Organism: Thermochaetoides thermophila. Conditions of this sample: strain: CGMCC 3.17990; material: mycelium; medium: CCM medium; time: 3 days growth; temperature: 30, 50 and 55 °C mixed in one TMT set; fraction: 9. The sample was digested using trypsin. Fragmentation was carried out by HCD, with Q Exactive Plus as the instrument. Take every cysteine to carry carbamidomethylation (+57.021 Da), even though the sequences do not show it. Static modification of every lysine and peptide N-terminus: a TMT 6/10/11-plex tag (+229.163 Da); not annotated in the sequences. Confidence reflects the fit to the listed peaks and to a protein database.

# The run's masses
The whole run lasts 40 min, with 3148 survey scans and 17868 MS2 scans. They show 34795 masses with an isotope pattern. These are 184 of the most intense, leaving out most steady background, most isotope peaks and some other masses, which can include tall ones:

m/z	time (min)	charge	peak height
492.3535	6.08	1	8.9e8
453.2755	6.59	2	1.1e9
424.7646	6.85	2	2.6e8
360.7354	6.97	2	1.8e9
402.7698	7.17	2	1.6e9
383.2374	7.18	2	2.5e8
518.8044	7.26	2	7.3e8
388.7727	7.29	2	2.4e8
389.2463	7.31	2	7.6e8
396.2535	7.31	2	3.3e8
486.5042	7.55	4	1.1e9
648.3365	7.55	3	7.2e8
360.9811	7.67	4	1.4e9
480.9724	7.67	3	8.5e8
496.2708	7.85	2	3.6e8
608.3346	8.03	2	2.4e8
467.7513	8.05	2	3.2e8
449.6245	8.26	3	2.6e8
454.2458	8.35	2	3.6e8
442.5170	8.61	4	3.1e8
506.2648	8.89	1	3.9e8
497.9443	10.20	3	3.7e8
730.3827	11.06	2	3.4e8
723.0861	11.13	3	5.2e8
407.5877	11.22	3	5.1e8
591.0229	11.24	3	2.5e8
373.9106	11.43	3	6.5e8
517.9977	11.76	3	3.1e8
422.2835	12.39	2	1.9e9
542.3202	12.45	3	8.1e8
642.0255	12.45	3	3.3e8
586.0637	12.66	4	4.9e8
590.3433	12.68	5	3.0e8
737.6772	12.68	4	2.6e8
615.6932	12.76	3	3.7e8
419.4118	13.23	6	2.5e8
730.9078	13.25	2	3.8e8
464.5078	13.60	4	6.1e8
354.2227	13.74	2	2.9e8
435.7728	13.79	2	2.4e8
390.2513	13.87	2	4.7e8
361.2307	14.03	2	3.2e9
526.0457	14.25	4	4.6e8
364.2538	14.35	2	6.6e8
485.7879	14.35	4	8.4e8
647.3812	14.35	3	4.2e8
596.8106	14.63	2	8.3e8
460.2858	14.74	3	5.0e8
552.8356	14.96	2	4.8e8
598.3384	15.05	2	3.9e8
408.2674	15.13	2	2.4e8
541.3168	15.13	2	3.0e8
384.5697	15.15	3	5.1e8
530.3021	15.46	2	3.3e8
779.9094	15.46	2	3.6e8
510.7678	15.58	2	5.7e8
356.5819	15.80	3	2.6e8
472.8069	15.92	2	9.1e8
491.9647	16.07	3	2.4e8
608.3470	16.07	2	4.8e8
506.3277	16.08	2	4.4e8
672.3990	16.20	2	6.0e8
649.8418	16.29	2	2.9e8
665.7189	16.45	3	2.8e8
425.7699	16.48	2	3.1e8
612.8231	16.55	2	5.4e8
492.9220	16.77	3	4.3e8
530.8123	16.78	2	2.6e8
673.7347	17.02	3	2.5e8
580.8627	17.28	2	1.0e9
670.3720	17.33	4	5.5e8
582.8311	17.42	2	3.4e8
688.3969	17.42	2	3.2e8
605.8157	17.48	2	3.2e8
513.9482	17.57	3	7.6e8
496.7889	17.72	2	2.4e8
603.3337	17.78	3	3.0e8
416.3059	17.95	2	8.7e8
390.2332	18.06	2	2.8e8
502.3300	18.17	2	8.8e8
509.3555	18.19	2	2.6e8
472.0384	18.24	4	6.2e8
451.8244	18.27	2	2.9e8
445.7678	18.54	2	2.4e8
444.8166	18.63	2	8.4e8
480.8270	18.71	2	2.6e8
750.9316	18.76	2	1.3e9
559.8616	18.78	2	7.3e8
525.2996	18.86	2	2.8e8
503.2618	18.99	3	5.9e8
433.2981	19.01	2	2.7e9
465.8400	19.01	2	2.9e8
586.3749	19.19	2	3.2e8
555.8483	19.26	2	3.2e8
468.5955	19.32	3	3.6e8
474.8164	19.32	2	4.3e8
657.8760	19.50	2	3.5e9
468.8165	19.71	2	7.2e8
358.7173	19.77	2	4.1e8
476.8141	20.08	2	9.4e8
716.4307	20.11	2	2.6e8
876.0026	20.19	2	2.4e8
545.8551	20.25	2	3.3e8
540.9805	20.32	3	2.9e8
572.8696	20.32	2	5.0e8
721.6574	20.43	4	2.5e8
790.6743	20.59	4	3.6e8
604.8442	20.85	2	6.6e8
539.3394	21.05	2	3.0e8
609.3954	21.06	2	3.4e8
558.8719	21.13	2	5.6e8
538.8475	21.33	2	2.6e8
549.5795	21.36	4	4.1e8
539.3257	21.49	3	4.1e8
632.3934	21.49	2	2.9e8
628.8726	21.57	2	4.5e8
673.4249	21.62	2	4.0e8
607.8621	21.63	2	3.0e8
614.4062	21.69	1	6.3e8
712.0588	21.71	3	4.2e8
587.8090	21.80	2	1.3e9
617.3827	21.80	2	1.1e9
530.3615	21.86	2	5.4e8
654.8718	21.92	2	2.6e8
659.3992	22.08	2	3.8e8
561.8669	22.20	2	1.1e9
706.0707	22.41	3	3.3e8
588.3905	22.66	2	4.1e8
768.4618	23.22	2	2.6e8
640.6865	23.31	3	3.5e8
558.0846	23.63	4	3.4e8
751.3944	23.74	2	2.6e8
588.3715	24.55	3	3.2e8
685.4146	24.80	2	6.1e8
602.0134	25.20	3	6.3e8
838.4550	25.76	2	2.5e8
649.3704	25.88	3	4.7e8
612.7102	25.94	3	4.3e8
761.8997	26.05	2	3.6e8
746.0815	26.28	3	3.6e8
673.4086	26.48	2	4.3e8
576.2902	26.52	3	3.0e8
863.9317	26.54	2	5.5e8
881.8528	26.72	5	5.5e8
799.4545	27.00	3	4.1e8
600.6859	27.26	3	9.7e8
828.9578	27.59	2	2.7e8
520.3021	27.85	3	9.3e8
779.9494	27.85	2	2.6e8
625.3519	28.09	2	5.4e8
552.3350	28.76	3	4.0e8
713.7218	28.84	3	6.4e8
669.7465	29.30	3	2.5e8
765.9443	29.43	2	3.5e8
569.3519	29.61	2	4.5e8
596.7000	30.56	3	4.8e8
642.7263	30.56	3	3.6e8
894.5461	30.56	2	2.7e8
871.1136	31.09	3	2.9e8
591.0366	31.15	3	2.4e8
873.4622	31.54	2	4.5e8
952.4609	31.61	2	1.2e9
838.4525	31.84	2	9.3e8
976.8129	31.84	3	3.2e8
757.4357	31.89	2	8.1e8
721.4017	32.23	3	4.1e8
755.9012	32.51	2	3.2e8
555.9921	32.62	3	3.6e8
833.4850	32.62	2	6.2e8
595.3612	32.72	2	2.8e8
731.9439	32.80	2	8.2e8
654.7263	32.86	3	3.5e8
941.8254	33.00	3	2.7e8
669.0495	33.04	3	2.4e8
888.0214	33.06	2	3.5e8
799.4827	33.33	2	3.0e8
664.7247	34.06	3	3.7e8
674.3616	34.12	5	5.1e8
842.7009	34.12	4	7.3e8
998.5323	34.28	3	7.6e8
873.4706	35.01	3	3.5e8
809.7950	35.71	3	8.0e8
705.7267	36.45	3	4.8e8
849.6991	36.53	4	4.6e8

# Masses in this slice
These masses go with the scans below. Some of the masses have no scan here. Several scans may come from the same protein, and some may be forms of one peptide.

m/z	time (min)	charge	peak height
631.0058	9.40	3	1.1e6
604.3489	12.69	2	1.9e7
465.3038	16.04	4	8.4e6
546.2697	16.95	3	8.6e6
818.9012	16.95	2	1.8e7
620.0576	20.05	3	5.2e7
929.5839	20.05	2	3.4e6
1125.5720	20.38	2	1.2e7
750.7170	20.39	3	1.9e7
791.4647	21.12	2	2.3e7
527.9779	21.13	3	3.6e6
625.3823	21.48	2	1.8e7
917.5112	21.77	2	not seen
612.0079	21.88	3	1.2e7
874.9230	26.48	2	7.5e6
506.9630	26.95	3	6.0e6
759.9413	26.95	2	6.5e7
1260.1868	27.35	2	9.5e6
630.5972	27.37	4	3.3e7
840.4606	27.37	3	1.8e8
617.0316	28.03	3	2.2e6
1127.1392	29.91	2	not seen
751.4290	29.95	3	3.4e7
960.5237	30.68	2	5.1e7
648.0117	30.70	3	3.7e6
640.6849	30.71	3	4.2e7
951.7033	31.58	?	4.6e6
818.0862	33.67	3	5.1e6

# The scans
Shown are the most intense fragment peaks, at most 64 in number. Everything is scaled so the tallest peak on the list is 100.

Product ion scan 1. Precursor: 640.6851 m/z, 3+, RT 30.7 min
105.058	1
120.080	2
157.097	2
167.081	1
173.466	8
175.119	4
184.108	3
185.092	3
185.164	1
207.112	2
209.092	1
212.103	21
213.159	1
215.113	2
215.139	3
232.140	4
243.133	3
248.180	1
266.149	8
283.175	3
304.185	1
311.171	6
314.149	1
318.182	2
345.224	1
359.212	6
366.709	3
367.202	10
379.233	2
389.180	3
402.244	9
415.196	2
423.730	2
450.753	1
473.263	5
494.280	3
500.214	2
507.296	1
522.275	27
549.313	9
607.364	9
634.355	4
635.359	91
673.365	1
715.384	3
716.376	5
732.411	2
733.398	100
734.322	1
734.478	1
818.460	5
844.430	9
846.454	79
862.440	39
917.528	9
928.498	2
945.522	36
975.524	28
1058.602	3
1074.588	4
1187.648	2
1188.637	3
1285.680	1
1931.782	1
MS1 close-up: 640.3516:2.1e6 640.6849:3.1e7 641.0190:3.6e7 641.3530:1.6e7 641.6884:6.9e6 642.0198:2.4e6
Peak annotations: 733.40 y7, 635.36 b3, 846.45 b5, 862.44 y8, 945.52 b6, 975.52 y9, 522.28 b2, 212.10 int(PN), 367.20 y7^2+, 402.24 y4, 549.31 y5, 917.53 a6, 607.36 a3, 844.43 y8-18, 359.21 b1, 311.17 int(PNV), 818.46 a5, 716.38 y7-17, 175.12 y1, 1074.59 y10, 232.14 y2, 1188.64 y11, 243.13 int(IE), 1058.60 b7, 185.09 int(PS), 715.38 y7-18, 389.18 int(PSFG), 215.14 int(IE-28), 494.28 a2, 184.11 int(PN-28), 1187.65 b8, 157.10 int(PS-28), 318.18 int(FGI), 120.08 Imm-F, 732.41 b4, 215.11 y2-17, 928.50 b6-17, 345.22 y3, 185.16 int(VI-28), 167.08 int(PS-18), 213.16 int(VI), 1285.68 y12
Top hit: EYIPNVIEPSFGIGR
Conf.: high, 99%
Source protein: glycine--tRNA ligase (CTHT_0023340, G0S4S3, Chaetomium thermophilum)

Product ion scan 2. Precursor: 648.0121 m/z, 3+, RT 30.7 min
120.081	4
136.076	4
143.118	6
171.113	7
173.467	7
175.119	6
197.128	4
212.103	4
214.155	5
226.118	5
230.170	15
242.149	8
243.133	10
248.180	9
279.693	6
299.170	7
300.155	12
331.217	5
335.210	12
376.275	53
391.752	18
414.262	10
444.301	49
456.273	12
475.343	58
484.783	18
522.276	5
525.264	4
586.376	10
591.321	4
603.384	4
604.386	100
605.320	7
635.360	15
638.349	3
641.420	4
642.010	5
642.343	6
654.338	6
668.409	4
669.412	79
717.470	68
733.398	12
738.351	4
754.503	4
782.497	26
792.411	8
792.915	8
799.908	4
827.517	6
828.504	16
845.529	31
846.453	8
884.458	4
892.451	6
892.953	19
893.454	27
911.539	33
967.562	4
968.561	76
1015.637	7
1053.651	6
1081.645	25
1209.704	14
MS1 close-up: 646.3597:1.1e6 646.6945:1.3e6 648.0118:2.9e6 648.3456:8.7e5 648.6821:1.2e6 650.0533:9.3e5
Peak annotations: -
Top hit: none found

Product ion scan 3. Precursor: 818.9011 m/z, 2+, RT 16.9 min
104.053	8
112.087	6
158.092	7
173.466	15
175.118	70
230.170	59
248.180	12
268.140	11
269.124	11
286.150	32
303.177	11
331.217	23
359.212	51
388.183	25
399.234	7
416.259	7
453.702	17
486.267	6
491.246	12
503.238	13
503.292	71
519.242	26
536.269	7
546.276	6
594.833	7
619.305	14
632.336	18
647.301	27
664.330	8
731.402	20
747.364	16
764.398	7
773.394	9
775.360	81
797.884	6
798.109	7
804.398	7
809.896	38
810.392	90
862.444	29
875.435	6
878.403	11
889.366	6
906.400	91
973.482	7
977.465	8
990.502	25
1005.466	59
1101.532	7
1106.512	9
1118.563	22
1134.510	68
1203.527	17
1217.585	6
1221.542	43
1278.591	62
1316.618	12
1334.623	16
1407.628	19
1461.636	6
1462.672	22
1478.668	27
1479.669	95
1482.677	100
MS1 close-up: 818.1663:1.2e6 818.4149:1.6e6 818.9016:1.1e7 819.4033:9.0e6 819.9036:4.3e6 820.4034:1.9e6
Peak annotations: 906.40 b5, 810.39 precursor-17^2+, 775.36 b4, 503.29 y4, 175.12 y1, 1134.51 b7, 1278.59 y10, 1005.47 b6, 230.17 whole tag, 359.21 b1, 1221.54 b8, 809.90 precursor-18^2+, 286.15 y2-17, 862.44 y7, 647.30 b3, 519.24 b2, 990.50 y8, 331.22 a1, 1118.56 y9, 1462.67 b10, 731.40 y6, 632.34 y5, 1203.53 b8-18, 747.36 a4, 1334.62 b9, 619.31 a3, 1316.62 b9-18, 491.25 a2, 303.18 y2, 878.40 a5, 1106.51 a7, 104.05 Imm-M, 973.48 y8-17, 1101.53 y9-17, 399.23 y3-17, 416.26 y3, 158.09 y1-17, 486.27 y4-17, 889.37 b5-17, 112.09 Imm-R-17
Top hit: ECQQMVESLQR
Conf.: high, 99%
Source protein: Vacuolar protein sorting-associated protein 1 (CTHT_0061810, G0SFF0, Chaetomium thermophilum)

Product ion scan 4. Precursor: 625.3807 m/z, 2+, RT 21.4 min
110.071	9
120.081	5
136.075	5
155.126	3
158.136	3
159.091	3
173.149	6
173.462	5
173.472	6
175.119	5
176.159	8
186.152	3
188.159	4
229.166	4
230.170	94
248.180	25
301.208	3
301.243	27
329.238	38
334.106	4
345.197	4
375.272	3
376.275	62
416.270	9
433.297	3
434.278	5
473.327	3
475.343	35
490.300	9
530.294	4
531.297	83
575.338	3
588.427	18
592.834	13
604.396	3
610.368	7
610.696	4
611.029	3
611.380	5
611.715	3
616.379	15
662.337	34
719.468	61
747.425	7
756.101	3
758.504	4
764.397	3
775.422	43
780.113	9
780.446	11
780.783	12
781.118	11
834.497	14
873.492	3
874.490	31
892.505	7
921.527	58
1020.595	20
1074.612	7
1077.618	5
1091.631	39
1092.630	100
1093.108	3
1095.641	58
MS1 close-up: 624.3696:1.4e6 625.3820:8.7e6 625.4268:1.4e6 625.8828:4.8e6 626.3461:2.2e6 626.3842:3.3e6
Peak annotations: 230.17 whole tag, 531.30 b3, 376.28 y1, 719.47 y4, 921.53 y6, 775.42 b5, 329.24 b1, 475.34 y2, 662.34 b4, 874.49 b6, 301.24 a1, 588.43 y3, 616.38 precursor-18^2+, 834.50 y5, 416.27 b2, 747.43 a5, 334.11 int(SDM)
Top hit: VSDMIVK
Conf.: high, 99%
Source protein: Major facilitator superfamily (MFS) profile domain-containing protein (CTHT_0011830, G0S0Z9, Chaetomium thermophilum)

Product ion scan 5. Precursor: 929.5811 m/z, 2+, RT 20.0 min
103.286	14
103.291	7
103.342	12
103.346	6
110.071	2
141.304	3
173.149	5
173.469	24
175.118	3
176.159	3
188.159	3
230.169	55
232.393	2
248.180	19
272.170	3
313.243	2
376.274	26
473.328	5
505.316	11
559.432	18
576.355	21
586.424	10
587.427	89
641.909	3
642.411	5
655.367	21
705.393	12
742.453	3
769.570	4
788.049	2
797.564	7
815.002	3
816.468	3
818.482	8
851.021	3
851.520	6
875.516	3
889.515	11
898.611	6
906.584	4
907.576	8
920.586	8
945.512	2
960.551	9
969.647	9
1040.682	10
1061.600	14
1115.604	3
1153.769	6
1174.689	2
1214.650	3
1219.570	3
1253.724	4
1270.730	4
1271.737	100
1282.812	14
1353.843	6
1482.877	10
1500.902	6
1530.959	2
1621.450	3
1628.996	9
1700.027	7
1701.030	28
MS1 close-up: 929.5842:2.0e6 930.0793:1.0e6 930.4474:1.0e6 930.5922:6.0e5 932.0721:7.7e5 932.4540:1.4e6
Peak annotations: 1271.74 y10, 587.43 b1, 230.17 whole tag, 376.27 y1, 576.36 y3, 559.43 a1, 1061.60 y8, 1282.81 b8, 705.39 y4, 889.52 y6, 505.32 y2, 1482.88 b10, 1040.68 b6, 969.65 b5, 960.55 y7, 818.48 y5, 920.59 precursor-18^2+, 797.56 b3, 1153.77 b7, 1353.84 b9, 898.61 b4, 1253.72 y10-18, 769.57 a3, 641.91 b8^2+, 1174.69 y9
Top hit: KPITAALEAEK
Conf.: high, 99%
Source protein: Vacuolar protein sorting-associated protein 1 (CTHT_0061810, G0SFF0, Chaetomium thermophilum)

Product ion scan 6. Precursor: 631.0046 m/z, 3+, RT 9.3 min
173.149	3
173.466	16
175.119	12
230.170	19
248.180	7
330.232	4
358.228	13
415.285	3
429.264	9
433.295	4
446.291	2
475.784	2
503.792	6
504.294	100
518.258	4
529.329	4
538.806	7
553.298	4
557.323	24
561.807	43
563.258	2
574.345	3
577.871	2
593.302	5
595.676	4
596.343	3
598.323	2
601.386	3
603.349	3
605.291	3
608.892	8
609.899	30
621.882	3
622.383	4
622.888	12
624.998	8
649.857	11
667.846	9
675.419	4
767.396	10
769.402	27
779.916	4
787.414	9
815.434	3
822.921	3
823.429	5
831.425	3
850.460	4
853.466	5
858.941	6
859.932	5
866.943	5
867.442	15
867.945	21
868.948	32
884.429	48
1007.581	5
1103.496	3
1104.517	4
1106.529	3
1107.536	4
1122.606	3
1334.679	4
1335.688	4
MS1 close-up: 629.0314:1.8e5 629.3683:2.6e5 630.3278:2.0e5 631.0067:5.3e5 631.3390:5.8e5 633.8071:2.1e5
Peak annotations: 504.29 y7^2+, 884.43 b6, 561.81 y8^2+, 769.40 b5, 557.32 b3, 230.17 whole tag, 358.23 b1, 175.12 y1, 649.86 b8^2+, 767.40 y12^2+, 429.26 b2, 667.85 y10^2+, 625.00 precursor-18^3+, 858.94 b12^2+, 823.43 b11^2+, 593.30 y5, 1007.58 y7, 529.33 a3, 330.23 a1, 1335.69 y10 iso1, 553.30 y8-17^2+, 779.92 b10^2+, 1334.68 y10, 1122.61 y8, 415.29 int(GK), 475.78 y6^2+
Top hit: QAQPDN[Deamidated]GKPYSAR
Conf.: high, 99%
Source protein: Fructose-1,6-bisphosphatase (CTHT_0042460, G0SAJ0, Chaetomium thermophilum)

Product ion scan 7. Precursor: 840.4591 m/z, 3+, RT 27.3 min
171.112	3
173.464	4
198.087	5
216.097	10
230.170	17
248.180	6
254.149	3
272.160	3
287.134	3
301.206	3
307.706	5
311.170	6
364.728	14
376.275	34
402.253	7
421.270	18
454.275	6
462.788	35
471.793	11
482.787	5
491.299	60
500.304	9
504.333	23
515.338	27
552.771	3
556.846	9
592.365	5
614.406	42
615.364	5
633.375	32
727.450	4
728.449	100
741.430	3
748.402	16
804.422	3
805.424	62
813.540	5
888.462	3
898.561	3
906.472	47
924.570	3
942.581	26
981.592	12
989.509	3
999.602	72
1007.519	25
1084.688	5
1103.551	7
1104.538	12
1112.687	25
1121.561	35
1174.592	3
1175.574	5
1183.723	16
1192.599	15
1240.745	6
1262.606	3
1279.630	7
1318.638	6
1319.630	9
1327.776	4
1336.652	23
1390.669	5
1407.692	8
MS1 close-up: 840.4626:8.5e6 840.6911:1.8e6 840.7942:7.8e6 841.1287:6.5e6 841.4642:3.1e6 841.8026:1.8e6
Peak annotations: 728.45 b5, 999.60 b8, 805.42 y5, 906.47 y6, 614.41 b4, 1121.56 y8, 376.28 y1, 633.38 y3, 515.34 b3, 942.58 b7, 1007.52 y7, 1112.69 b9, 504.33 y2, 1336.65 y11, 230.17 whole tag, 748.40 y4, 1183.72 b10, 1192.60 y9, 981.59 b8-18, 1104.54 y8-17, 216.10 int(NT), 1319.63 y11-17, 1407.69 y12, 402.25 b2, 1103.55 y8-18, 1279.63 y10, 1318.64 y11-18, 1240.75 b11, 615.36 y3-18, 198.09 int(NT-18), 1084.69 a9, 1175.57 y9-17, 1390.67 y12-17, 1327.78 b12, 924.57 b7-18, 272.16 int(LTG), 1262.61 y10-17, 888.46 y6-18, 1174.59 y9-18, 552.77 y8-17^2+, 254.15 int(LTG-18), 171.11 int(GL), 989.51 y7-18, 287.13 int(ANT), 301.21 b1
Top hit: ATLVNLTGLAGSANTTGDEQK
Conf.: high, 99%
Source protein: Fructose-1,6-bisphosphatase (CTHT_0042460, G0SAJ0, Chaetomium thermophilum)

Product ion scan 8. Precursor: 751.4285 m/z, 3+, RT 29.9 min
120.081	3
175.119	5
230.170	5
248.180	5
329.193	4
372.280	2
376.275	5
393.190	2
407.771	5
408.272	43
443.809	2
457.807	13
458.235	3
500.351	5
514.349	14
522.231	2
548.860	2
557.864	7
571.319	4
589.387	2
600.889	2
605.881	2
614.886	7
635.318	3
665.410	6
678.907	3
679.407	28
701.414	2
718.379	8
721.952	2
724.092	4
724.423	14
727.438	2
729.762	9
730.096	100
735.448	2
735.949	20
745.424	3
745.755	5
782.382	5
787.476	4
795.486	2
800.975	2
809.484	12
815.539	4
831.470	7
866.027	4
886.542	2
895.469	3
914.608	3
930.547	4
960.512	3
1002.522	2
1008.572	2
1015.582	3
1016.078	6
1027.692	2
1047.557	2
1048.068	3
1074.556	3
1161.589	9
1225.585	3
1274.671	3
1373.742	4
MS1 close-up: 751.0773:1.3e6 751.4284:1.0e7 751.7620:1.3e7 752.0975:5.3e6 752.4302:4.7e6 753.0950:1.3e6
Peak annotations: 730.10 precursor-64^3+, 408.27 b3^2+, 679.41 b8^2+, 735.95 b9^2+, 514.35 b5^2+, 457.81 b4^2+, 809.48 b10^2+, 1161.59 y10-64, 614.89 b7^2+, 557.86 b6^2+, 831.47 y7-64, 745.76 precursor-17^3+, 230.17 whole tag, 175.12 y1, 782.38 y6, 571.32 y5-64, 930.55 b12^2+, 329.19 y3-64, 1373.74 y12-64, 815.54 b3, 866.03 b11^2+, 1074.56 y9-64, 960.51 y8-64, 120.08 Imm-F, 914.61 b4, 745.42 precursor-18^3+, 458.24 y4-64, 895.47 y7, 1225.59 y10, 1274.67 y11-64, 635.32 y5, 1027.69 b5, 522.23 y4, 393.19 y3, 605.88 b7-18^2+, 548.86 b6-18^2+, 727.44 b9-17^2+, 800.98 b10-17^2+
Top hit: KLDVISNELFIEAM[Oxidation]R
Conf.: high, 99%
Source protein: Fructose-1,6-bisphosphatase (CTHT_0042460, G0SAJ0, Chaetomium thermophilum)

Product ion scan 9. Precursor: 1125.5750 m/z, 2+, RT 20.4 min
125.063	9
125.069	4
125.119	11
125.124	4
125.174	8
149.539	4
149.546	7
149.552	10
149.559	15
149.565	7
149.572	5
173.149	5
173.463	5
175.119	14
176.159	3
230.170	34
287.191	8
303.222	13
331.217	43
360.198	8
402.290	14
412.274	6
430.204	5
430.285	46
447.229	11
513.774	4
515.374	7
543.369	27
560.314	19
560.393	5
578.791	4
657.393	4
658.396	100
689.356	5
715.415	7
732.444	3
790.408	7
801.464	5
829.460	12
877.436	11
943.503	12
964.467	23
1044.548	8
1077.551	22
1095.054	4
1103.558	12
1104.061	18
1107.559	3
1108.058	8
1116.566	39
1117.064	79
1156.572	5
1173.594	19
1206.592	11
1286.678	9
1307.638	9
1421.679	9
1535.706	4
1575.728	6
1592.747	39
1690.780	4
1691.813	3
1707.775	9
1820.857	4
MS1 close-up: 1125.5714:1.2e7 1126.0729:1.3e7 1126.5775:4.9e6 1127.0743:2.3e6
Peak annotations: 658.40 b4, 1117.06 precursor-17^2+, 430.29 b2, 331.22 b1, 1592.75 y16, 1116.57 precursor-18^2+, 230.17 whole tag, 543.37 b3, 964.47 y10, 1077.55 y11, 560.31 y6, 1173.59 b9, 175.12 y1, 402.29 a2, 303.22 a1, 943.50 b7, 829.46 b6, 447.23 y5, 1206.59 y12, 877.44 y9, 1421.68 y14, 1286.68 b10, 1307.64 y13, 1707.78 y17, 1044.55 b8, 360.20 y4, 790.41 y8, 715.42 b5, 515.37 a3, 412.27 b2-18, 1575.73 y16-17, 1156.57 b9-17, 689.36 y7, 430.20 y5-17, 801.46 a6, 1820.86 y18
Top hit: TVLDGNNTELSSTELSGGAR
Conf.: high, 99%
Source protein: Vacuolar protein sorting-associated protein 1 (CTHT_0061810, G0SFF0, Chaetomium thermophilum)

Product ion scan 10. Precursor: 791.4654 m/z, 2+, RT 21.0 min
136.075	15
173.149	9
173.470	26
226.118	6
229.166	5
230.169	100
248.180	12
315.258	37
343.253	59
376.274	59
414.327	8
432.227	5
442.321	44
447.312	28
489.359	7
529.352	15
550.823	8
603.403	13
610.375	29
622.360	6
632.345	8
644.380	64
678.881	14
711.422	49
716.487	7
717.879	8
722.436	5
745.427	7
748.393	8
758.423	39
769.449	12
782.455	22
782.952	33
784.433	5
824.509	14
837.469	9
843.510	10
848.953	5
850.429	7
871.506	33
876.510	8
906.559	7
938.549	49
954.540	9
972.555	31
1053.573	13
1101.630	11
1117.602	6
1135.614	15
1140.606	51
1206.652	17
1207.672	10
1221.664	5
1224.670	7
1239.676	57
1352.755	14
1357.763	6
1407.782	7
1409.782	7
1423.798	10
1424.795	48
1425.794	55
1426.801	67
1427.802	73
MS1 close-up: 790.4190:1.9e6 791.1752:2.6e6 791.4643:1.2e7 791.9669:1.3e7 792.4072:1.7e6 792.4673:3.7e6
Peak annotations: 230.17 whole tag, 644.38 b4, 343.25 b1, 376.27 y1, 1239.68 y9, 1140.61 y8, 711.42 y4, 938.55 y6, 442.32 b2, 758.42 b5, 315.26 a1, 782.95 precursor-17^2+, 871.51 b6, 972.56 b7, 610.38 y3, 447.31 y2, 782.46 precursor-18^2+, 1206.65 b9, 136.08 Imm-Y, 529.35 b3, 1135.61 b8, 824.51 y5, 1053.57 y7, 843.51 a6, 954.54 b7-18, 414.33 a2, 1117.60 b8-18, 1221.66 y9-18
Top hit: IVSDNITYAK
Conf.: high, 99%
Source protein: Nucleolar protein 56 (CTHT_0018510, G0S2U4, Chaetomium thermophilum)

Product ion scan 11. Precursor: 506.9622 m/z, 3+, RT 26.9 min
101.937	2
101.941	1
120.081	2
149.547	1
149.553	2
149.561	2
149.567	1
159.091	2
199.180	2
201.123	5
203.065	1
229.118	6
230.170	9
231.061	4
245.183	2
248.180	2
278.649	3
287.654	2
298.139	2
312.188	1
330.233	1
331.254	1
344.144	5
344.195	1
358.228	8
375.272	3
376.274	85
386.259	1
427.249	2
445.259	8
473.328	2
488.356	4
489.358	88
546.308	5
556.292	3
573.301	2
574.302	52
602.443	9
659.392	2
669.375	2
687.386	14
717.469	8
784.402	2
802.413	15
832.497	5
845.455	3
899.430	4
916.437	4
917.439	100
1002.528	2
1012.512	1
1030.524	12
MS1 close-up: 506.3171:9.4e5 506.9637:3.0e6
Peak annotations: 917.44 b6, 489.36 y2, 376.27 y1, 574.30 b3, 802.41 b5, 687.39 b4, 1030.52 b7, 602.44 y3, 230.17 whole tag, 445.26 b2, 358.23 b1, 717.47 y4, 229.12 int(LD), 546.31 a3, 344.14 int(LDD), 201.12 int(LD-28), 832.50 y5, 899.43 b6-18, 231.06 int(DD), 556.29 b3-18, 245.18 y2^2+, 669.38 b4-18, 427.25 b2-18, 1002.53 a7, 659.39 a4, 784.40 b5-18, 1012.51 b7-18, 330.23 a1, 203.07 int(DD-28)
Top hit: QSELDDLLK
Conf.: high, 99%
Source protein: Vacuolar protein sorting-associated protein 1 (CTHT_0061810, G0SFF0, Chaetomium thermophilum)

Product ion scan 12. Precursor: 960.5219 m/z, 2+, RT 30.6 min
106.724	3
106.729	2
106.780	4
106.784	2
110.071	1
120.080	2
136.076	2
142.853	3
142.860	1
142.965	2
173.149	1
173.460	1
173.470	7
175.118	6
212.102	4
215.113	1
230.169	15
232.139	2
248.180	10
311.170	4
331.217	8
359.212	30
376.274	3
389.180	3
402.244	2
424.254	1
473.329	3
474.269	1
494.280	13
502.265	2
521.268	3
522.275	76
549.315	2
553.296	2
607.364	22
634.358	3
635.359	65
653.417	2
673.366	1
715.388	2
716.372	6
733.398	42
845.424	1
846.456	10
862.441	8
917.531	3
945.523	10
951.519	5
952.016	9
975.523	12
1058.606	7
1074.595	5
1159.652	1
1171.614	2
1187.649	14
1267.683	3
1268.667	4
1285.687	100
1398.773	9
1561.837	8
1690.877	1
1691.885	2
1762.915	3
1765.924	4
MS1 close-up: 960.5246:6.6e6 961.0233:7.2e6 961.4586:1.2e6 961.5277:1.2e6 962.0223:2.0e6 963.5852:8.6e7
Same neutral mass as scan 1, in a different charge state and at about the same time. The peaks in common include that scan's y2, y4, y5, y7, y8, y9, y10 and y12.
Peak annotations: 1285.69 y12, 522.28 b2, 635.36 b3, 733.40 y7, 359.21 b1, 607.36 a3, 230.17 whole tag, 1187.65 b8, 494.28 a2, 975.52 y9, 945.52 b6, 846.46 b5, 1398.77 y13, 952.02 precursor-17^2+, 331.22 a1, 862.44 y8, 1561.84 y14, 1058.61 b7, 716.37 y7-17, 175.12 y1, 951.52 precursor-18^2+, 1074.60 y10, 1268.67 y12-17, 212.10 int(PN), 311.17 int(PNV), 389.18 int(PSFG), 917.53 a6, 1267.68 b9-17, 402.24 y4, 549.32 y5, 1171.61 y11-17, 136.08 Imm-Y, 232.14 y2, 120.08 Imm-F, 553.30 int(PNVIE), 502.27 int(PSFGI), 715.39 y7-18, 424.25 int(IPNV), 1159.65 a8, 215.11 y2-17
Top hit: EYIPNVIEPSFGIGR
Conf.: high, 99%
Source protein: glycine--tRNA ligase (CTHT_0023340, G0S4S3, Chaetomium thermophilum)

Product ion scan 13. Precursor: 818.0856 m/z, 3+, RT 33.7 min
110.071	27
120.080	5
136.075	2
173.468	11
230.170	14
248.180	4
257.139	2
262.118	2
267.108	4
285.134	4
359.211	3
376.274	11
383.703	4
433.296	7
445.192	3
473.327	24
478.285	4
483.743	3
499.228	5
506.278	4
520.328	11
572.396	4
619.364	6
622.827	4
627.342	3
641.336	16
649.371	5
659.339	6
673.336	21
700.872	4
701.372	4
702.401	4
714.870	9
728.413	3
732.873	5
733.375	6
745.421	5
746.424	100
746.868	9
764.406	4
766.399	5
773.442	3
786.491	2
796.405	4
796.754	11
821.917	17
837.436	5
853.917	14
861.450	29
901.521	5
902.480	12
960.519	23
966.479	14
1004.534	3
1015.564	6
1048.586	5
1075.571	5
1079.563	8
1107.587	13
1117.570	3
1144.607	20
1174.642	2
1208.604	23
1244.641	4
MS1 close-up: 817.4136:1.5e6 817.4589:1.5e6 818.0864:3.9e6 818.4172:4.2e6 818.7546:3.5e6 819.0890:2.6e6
Peak annotations: 746.42 y5, 861.45 y6, 110.07 Imm-H, 960.52 y7, 1208.60 b8, 673.34 b9^2+, 1144.61 b8-64, 966.48 b6, 853.92 b12^2+, 230.17 whole tag, 1107.59 y8, 902.48 b6-64, 376.27 y1, 520.33 y3, 796.75 precursor-64^3+, 746.87 b10^2+, 1079.56 b7, 433.30 y2, 619.36 b3, 1015.56 b7-64, 499.23 int(HFVD), 766.40 b4, 837.44 b5, 120.08 Imm-F, 649.37 y4, 796.41 b11^2+, 285.13 int(HF), 478.29 a2, 622.83 y9^2+, 267.11 int(EH), 702.40 b4-64, 1244.64 y9, 506.28 b2, 773.44 b5-64, 728.41 y5-18, 359.21 b1, 257.14 int(HF-28)
Top hit: EFLM[Oxidation]AEIEHFVDPESGK
Conf.: high, 99%
Source protein: glycine--tRNA ligase (CTHT_0023340, G0S4S3, Chaetomium thermophilum)

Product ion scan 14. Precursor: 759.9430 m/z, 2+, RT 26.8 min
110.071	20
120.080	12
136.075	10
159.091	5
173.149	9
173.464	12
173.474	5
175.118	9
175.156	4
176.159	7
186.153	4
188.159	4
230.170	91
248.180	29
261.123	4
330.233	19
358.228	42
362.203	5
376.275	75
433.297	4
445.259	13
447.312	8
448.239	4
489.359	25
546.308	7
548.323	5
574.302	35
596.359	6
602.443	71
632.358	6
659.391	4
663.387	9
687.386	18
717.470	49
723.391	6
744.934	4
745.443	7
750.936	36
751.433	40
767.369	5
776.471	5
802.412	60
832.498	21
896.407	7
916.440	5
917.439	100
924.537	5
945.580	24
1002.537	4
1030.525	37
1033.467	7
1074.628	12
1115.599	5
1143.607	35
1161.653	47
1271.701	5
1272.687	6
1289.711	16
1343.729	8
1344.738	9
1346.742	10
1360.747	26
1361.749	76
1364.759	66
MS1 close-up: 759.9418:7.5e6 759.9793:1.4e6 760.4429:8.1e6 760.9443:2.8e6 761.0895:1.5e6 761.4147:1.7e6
Same neutral mass as scan 11, at another charge and at about the same time. Recurring here: that scan's b5, b6, b7, y1, y2, y3, y4 and y5.
Peak annotations: 917.44 b6, 230.17 whole tag, 376.28 y1, 602.44 y3, 802.41 b5, 717.47 y4, 1161.65 y8, 358.23 b1, 751.43 precursor-17^2+, 1030.53 b7, 750.94 precursor-18^2+, 1143.61 b8, 574.30 b3, 489.36 y2, 945.58 y6, 832.50 y5, 330.23 a1, 687.39 b4, 445.26 b2, 1074.63 y7, 546.31 a3, 659.39 a4
Top hit: QSELDDLLK
Conf.: high, 99%
Source protein: Vacuolar protein sorting-associated protein 1 (CTHT_0061810, G0SFF0, Chaetomium thermophilum)

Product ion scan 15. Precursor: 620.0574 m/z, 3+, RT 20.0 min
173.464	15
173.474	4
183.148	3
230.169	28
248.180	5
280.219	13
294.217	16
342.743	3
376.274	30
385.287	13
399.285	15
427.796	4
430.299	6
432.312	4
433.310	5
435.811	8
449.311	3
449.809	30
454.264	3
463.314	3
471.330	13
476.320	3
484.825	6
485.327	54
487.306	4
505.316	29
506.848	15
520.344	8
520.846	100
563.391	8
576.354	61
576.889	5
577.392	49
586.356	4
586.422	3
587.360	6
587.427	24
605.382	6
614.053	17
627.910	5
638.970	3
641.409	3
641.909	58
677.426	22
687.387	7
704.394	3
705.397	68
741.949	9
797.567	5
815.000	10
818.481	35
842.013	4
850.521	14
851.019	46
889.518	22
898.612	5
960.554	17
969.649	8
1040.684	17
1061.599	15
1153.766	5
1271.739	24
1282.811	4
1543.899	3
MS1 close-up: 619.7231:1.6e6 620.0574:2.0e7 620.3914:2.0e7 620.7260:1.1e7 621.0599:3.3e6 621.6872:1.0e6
Same neutral mass as scan 5, in a different charge state and at about the same time. The peaks in common include scan 5's y2, y3, y4, y5, y6, y7, y8 and y10.
Peak annotations: 520.85 b6^2+, 705.40 y4, 576.35 y3, 641.91 b8^2+, 485.33 b5^2+, 577.39 b7^2+, 818.48 y5, 449.81 b4^2+, 376.27 y1, 505.32 y2, 230.17 whole tag, 587.43 b1, 1271.74 y10, 889.52 y6, 677.43 b9^2+, 960.55 y7, 614.05 precursor-18^3+, 1040.68 b6, 294.22 b1^2+, 1061.60 y8, 399.29 b3^2+, 741.95 b10^2+, 969.65 b5, 687.39 y4-18, 1153.77 b7, 797.57 b3, 898.61 b4, 1282.81 b8, 487.31 y2-18, 476.32 b5-18^2+, 342.74 b2^2+, 454.26 int(PITAA)
Top hit: KPITAALEAEK
Conf.: high, 99%
Source protein: Vacuolar protein sorting-associated protein 1 (CTHT_0061810, G0SFF0, Chaetomium thermophilum)

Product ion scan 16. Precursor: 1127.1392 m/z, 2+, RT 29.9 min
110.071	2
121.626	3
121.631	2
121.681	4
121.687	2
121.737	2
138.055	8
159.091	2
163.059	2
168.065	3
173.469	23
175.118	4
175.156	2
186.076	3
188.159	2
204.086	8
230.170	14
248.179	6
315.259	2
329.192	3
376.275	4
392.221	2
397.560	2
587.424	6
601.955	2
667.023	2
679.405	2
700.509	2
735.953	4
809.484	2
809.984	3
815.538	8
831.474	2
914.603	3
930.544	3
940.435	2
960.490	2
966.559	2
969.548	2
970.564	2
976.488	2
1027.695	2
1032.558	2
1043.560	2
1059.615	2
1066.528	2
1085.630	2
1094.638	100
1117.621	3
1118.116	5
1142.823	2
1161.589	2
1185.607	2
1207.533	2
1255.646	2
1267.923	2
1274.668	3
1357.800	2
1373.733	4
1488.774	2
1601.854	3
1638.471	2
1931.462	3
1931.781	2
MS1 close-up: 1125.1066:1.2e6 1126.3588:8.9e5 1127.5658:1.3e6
Peak annotations: 1094.64 precursor-64^2+, 230.17 whole tag, 815.54 b3, 587.42 b1, 1118.12 precursor-17^2+, 735.95 b9^2+, 1373.73 y12-64, 175.12 y1, 329.19 y3-64, 809.98 b10^2+ iso1, 930.54 b12^2+, 1274.67 y11-64, 914.60 b4, 1601.85 y14-64, 1117.62 precursor-18^2+, 831.47 y7-64, 809.48 b10^2+, 1357.80 b8, 679.41 b8^2+, 1027.70 b5, 1161.59 y10-64, 700.51 b2
Top hit: KLDVISNELFIEAM[Oxidation]R selected as M+1
Conf.: high, 99%
Source protein: Fructose-1,6-bisphosphatase (CTHT_0042460, G0SAJ0, Chaetomium thermophilum)

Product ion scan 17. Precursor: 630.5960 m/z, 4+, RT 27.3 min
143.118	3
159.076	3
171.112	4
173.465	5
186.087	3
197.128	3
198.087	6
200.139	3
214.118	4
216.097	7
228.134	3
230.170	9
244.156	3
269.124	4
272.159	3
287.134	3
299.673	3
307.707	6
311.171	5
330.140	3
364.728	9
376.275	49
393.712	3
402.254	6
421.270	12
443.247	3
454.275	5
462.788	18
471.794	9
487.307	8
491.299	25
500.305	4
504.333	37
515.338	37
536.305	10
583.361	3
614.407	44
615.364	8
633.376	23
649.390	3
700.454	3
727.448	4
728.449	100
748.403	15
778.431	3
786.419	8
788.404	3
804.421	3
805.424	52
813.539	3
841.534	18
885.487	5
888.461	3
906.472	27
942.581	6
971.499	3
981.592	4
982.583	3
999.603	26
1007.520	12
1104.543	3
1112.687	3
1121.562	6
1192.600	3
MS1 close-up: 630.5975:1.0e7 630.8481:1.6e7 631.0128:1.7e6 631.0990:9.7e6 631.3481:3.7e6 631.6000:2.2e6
Same neutral mass as scan 7, at another charge and at about the same time. Recurring here: scan 7's y2, y3, y4, y5, y6, y7, y8 and y9.
Peak annotations: 728.45 b5, 805.42 y5, 376.28 y1, 614.41 b4, 515.34 b3, 504.33 y2, 906.47 y6, 999.60 b8, 633.38 y3, 841.53 b6, 748.40 y4, 1007.52 y7, 230.17 whole tag, 487.31 y2-17, 615.36 y3-18, 216.10 int(NT), 198.09 int(NT-18), 1121.56 y8, 402.25 b2, 942.58 b7, 981.59 b8-18, 171.11 int(GL), 214.12 int(VN), 269.12 int(ANT-18), 272.16 int(LTG), 982.58 b8-17, 159.08 int(TG), 788.40 y5-17, 200.14 int(NL-28), 1112.69 b9, 143.12 int(GL-28), 700.45 a5, 1192.60 y9, 888.46 y6-18, 1104.54 y8-17, 813.54 a6, 244.16 y2-17^2+, 287.13 int(ANT), 186.09 int(AN), 330.14 int(GSAN), 228.13 int(NL)
Top hit: ATLVNLTGLAGSANTTGDEQK
Conf.: high, 99%
Source protein: Fructose-1,6-bisphosphatase (CTHT_0042460, G0SAJ0, Chaetomium thermophilum)

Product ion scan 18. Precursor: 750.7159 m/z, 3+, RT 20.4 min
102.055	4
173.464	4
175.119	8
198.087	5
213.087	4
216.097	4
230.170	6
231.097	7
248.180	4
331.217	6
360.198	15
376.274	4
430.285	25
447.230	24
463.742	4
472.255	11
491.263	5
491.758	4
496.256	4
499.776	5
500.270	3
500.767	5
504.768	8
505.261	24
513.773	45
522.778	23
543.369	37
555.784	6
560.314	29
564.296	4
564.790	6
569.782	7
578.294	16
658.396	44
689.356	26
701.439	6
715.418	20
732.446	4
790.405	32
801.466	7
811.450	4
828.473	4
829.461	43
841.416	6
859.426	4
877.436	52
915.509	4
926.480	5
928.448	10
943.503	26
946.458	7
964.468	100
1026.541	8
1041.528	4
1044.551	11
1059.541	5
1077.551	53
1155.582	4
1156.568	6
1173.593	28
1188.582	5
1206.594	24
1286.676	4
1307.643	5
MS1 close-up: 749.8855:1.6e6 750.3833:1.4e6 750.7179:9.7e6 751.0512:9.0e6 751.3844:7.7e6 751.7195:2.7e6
Same neutral mass as scan 9, at another charge and at about the same time. Recurring here: that scan's y6, y7, y8, y9, y10, y11, y12 and y13.
Peak annotations: 964.47 y10, 1077.55 y11, 877.44 y9, 658.40 b4, 829.46 b6, 543.37 b3, 790.41 y8, 560.31 y6, 1173.59 b9, 689.36 y7, 943.50 b7, 430.29 b2, 447.23 y5, 1206.59 y12, 715.42 b5, 360.20 y4, 1044.55 b8, 175.12 y1, 1026.54 b8-18, 231.10 int(TE), 946.46 y10-18, 801.47 a6, 1156.57 b9-17, 230.17 whole tag, 331.22 b1, 1059.54 y11-18, 198.09 int(NT-18), 1307.64 y13, 1188.58 y12-18, 926.48 b7-17, 213.09 int(TE-18), 859.43 y9-18, 216.10 int(NT), 811.45 b6-18, 1155.58 b9-18, 102.06 Imm-E, 1286.68 b10, 915.51 a7
Top hit: TVLDGNNTELSSTELSGGAR
Conf.: high, 99%
Source protein: Vacuolar protein sorting-associated protein 1 (CTHT_0061810, G0SFF0, Chaetomium thermophilum)

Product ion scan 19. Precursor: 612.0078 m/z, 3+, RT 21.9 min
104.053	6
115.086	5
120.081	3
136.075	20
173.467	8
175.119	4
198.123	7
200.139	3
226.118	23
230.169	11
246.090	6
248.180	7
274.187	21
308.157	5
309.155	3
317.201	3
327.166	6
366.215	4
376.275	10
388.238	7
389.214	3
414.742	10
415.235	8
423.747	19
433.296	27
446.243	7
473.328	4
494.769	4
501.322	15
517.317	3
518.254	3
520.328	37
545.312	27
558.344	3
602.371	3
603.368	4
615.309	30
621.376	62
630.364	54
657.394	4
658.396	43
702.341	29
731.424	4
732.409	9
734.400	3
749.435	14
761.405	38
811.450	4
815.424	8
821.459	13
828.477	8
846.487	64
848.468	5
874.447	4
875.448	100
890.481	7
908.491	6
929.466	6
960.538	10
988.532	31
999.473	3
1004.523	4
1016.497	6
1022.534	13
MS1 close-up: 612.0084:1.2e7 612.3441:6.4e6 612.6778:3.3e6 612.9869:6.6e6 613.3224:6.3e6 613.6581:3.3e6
Peak annotations: 875.45 b6, 846.49 y6, 621.38 y4, 630.36 b4, 761.41 b5, 520.33 y3, 988.53 b7, 433.30 y2, 226.12 int(PQ), 423.75 y6^2+, 501.32 b3, 749.44 y5, 230.17 whole tag, 376.28 y1, 414.74 y6-18^2+, 960.54 a7, 732.41 y5-17, 415.24 y6-17^2+, 828.48 y6-18, 388.24 b2, 198.12 int(PQ-28), 327.17 int(PQT), 104.05 Imm-M, 246.09 int(MN), 366.22 y5-18^2+, 603.37 y4-18, 731.42 y5-18, 473.33 a3, 602.37 a4, 309.16 int(PQT-18), 317.20 b1
Top hit: SALEMNLPQTSGK
Conf.: high, 99%
Source protein: Nucleolar protein 56 (CTHT_0018510, G0S2U4, Chaetomium thermophilum)
Further peaks fit a co-eluting peptide: SEVIYSNLSPEDVR (3+, m/z 612.99): 175.12 y1, 274.19 y2, 389.21 y3, 446.24 b2, 518.25 y4, 545.31 b3, 615.31 y5, 658.40 b4, 702.34 y6, 815.42 y7, 821.46 b5, 908.49 b6, 929.47 y8, 1016.50 y9, 1022.53 b7

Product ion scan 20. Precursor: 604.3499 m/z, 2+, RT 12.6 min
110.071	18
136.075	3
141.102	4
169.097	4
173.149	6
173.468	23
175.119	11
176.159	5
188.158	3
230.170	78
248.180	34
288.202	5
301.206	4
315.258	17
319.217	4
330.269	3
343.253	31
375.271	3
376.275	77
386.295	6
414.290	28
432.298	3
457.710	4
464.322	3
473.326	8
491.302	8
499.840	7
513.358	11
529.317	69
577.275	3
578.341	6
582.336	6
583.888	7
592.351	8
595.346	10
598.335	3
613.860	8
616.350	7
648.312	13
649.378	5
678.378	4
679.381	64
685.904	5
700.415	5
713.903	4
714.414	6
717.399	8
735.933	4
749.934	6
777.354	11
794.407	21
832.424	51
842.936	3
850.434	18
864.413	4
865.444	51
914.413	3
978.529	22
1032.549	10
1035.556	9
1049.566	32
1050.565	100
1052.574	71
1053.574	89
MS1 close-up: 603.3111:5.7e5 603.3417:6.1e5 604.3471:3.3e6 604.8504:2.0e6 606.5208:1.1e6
Peak annotations: 230.17 whole tag, 376.28 y1, 529.32 b3, 679.38 y4, 865.44 y6, 832.42 b6, 343.25 b1, 414.29 b2, 794.41 y5, 315.26 a1, 595.35 precursor-18^2+, 717.40 b5, 491.30 y2, 592.35 y3, 616.35 b4, 386.30 a2, 598.34 b4-18
Top hit: LADSTDK
Conf.: high, 99%
Source protein: Vacuolar protein sorting-associated protein 1 (CTHT_0061810, G0SFF0, Chaetomium thermophilum)

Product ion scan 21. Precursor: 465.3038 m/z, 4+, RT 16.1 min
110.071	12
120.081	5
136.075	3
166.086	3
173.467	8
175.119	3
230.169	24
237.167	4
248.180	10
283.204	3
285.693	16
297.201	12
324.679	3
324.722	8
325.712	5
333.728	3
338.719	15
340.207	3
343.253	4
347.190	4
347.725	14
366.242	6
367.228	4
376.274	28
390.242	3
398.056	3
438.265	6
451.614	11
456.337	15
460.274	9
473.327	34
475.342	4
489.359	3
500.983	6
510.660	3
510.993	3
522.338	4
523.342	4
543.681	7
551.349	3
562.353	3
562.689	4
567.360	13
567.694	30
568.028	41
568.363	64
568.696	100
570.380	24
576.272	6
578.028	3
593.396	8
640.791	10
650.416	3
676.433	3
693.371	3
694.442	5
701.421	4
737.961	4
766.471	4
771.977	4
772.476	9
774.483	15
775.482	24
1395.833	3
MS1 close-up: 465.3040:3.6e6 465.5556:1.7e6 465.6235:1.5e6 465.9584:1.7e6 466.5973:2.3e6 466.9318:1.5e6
Peak annotations: 376.27 y1, 230.17 whole tag, 120.08 Imm-F, 522.34 y4^2+, 510.99 y6^3+ iso1, 136.08 Imm-Y, 510.66 y6^3+
Top hit: VKEFYKK
Conf.: low, 50%
Source protein: Fructose-1,6-bisphosphatase (CTHT_0042460, G0SAJ0, Chaetomium thermophilum), if the peptide is right

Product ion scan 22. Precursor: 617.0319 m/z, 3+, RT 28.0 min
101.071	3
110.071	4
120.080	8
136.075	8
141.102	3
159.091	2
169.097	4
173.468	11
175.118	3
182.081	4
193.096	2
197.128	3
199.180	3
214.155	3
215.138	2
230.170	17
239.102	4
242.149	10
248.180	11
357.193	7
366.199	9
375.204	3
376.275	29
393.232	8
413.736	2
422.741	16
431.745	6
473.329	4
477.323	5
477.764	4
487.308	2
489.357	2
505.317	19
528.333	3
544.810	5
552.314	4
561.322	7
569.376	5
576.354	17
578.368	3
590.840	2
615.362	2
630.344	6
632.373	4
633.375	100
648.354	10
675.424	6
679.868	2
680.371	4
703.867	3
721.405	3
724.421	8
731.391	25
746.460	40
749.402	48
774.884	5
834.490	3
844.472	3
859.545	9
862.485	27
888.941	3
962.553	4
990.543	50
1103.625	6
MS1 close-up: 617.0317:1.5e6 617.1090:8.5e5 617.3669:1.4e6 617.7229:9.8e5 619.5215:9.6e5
Peak annotations: 633.38 y4, 990.54 b7, 749.40 b5, 746.46 y5, 376.28 y1, 862.49 b6, 731.39 b5-18, 505.32 y2, 576.35 y3, 230.17 whole tag, 242.15 int(LQ), 648.35 b4, 859.55 y6, 393.23 b1, 136.08 Imm-Y, 561.32 b3, 1103.63 b8, 630.34 b4-18, 169.10 int(PA), 962.55 a7, 101.07 Imm-Q, 141.10 int(PA-28), 834.49 a6, 214.16 int(LQ-28), 844.47 b6-18, 721.41 a5, 197.13 int(TL-18), 487.31 y2-18, 615.36 y4-18, 215.14 int(TL)
Top hit: YPASTLQILGAEK
Conf.: high, 99%
Source protein: Nucleolar protein 56 (CTHT_0018510, G0S2U4, Chaetomium thermophilum)

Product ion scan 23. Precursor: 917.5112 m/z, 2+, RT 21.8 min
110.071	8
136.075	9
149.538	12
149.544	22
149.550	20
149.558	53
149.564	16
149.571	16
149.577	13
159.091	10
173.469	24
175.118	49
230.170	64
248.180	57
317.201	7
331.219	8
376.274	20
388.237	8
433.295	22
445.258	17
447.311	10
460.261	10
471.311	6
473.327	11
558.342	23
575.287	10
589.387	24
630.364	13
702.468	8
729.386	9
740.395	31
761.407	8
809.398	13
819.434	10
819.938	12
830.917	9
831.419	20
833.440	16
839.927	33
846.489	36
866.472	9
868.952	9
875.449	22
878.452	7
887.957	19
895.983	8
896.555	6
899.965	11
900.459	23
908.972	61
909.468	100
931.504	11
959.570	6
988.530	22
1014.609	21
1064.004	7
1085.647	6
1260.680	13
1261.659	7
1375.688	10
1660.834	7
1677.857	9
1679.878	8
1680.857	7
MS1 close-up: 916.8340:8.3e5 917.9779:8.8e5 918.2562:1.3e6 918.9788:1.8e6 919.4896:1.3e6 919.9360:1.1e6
Same neutral mass as scan 19, in a different charge state and at about the same time. The peaks in common include scan 19's b2, b4, b5, b6, b7, y1, y2 and y6.
Peak annotations: 230.17 whole tag, 846.49 y6, 433.30 y2, 875.45 b6, 988.53 b7, 376.27 y1, 630.36 b4, 473.33 a3, 761.41 b5, 388.24 b2, 317.20 b1, 959.57 y7
Top hit: SALEMNLPQTSGK
Conf.: fairly high, 90%
Source protein: Nucleolar protein 56 (CTHT_0018510, G0S2U4, Chaetomium thermophilum)

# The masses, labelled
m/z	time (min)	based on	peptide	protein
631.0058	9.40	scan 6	QAQPDN[Deamidated]GKPYSAR	Fructose-1,6-bisphosphatase (G0SAJ0)
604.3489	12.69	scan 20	LADSTDK	Vacuolar protein sorting-associated protein 1 (G0SFF0)
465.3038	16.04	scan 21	VKEFYKK (uncertain)	Fructose-1,6-bisphosphatase (G0SAJ0), if the peptide is right
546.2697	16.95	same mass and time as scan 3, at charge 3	ECQQMVESLQR	Vacuolar protein sorting-associated protein 1 (G0SFF0)
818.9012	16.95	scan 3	ECQQMVESLQR	Vacuolar protein sorting-associated protein 1 (G0SFF0)
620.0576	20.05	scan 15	KPITAALEAEK	Vacuolar protein sorting-associated protein 1 (G0SFF0)
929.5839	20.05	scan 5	KPITAALEAEK	Vacuolar protein sorting-associated protein 1 (G0SFF0)
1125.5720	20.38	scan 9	TVLDGNNTELSSTELSGGAR	Vacuolar protein sorting-associated protein 1 (G0SFF0)
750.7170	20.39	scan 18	TVLDGNNTELSSTELSGGAR	Vacuolar protein sorting-associated protein 1 (G0SFF0)
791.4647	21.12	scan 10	IVSDNITYAK	Nucleolar protein 56 (G0S2U4)
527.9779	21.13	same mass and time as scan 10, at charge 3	IVSDNITYAK	Nucleolar protein 56 (G0S2U4)
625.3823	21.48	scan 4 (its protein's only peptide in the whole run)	VSDMIVK	Major facilitator superfamily (MFS) profile domain-containing protein (G0S0Z9) (rests on one peptide)
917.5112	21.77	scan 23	SALEMNLPQTSGK	Nucleolar protein 56 (G0S2U4)
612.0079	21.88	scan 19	SALEMNLPQTSGK	Nucleolar protein 56 (G0S2U4)
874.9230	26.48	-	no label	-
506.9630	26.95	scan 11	QSELDDLLK	Vacuolar protein sorting-associated protein 1 (G0SFF0)
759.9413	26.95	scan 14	QSELDDLLK	Vacuolar protein sorting-associated protein 1 (G0SFF0)
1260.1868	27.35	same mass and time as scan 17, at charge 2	ATLVNLTGLAGSANTTGDEQK	Fructose-1,6-bisphosphatase (G0SAJ0)
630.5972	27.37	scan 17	ATLVNLTGLAGSANTTGDEQK	Fructose-1,6-bisphosphatase (G0SAJ0)
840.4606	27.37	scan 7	ATLVNLTGLAGSANTTGDEQK	Fructose-1,6-bisphosphatase (G0SAJ0)
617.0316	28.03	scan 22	YPASTLQILGAEK	Nucleolar protein 56 (G0S2U4)
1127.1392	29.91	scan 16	KLDVISNELFIEAM[Oxidation]R selected as M+1	Fructose-1,6-bisphosphatase (G0SAJ0)
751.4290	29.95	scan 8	KLDVISNELFIEAM[Oxidation]R	Fructose-1,6-bisphosphatase (G0SAJ0)
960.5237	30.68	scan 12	EYIPNVIEPSFGIGR	glycine--tRNA ligase (G0S4S3)
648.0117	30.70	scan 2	no label	-
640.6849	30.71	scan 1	EYIPNVIEPSFGIGR	glycine--tRNA ligase (G0S4S3)
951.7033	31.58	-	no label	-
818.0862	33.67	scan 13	EFLM[Oxidation]AEIEHFVDPESGK	glycine--tRNA ligase (G0S4S3)

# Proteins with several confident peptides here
- Scans 1, 12 and 13: 2 peptides of glycine--tRNA ligase (CTHT_0023340, G0S4S3, Chaetomium thermophilum). These scans cover residues 267-283 and 496-510 of its 664 residues.
- Scans 3, 5, 9, 11, 14, 15, 18 and 20: 5 peptides of Vacuolar protein sorting-associated protein 1 (CTHT_0061810, G0SFF0, Chaetomium thermophilum). These scans cover residues 101-107, 280-290, 373-392, 660-668 and 679-689 of its 698 residues.
- Scans 6, 7, 8, 16 and 17: 3 peptides of Fructose-1,6-bisphosphatase (CTHT_0042460, G0SAJ0, Chaetomium thermophilum). These scans cover residues 61-96 and 243-255 of its 354 residues. Scan 21 may belong here too.
- Scans 10, 19, 22 and 23: 3 peptides of Nucleolar protein 56 (CTHT_0018510, G0S2U4, Chaetomium thermophilum). These scans cover residues 80-92, 212-221 and 331-343 of its 523 residues.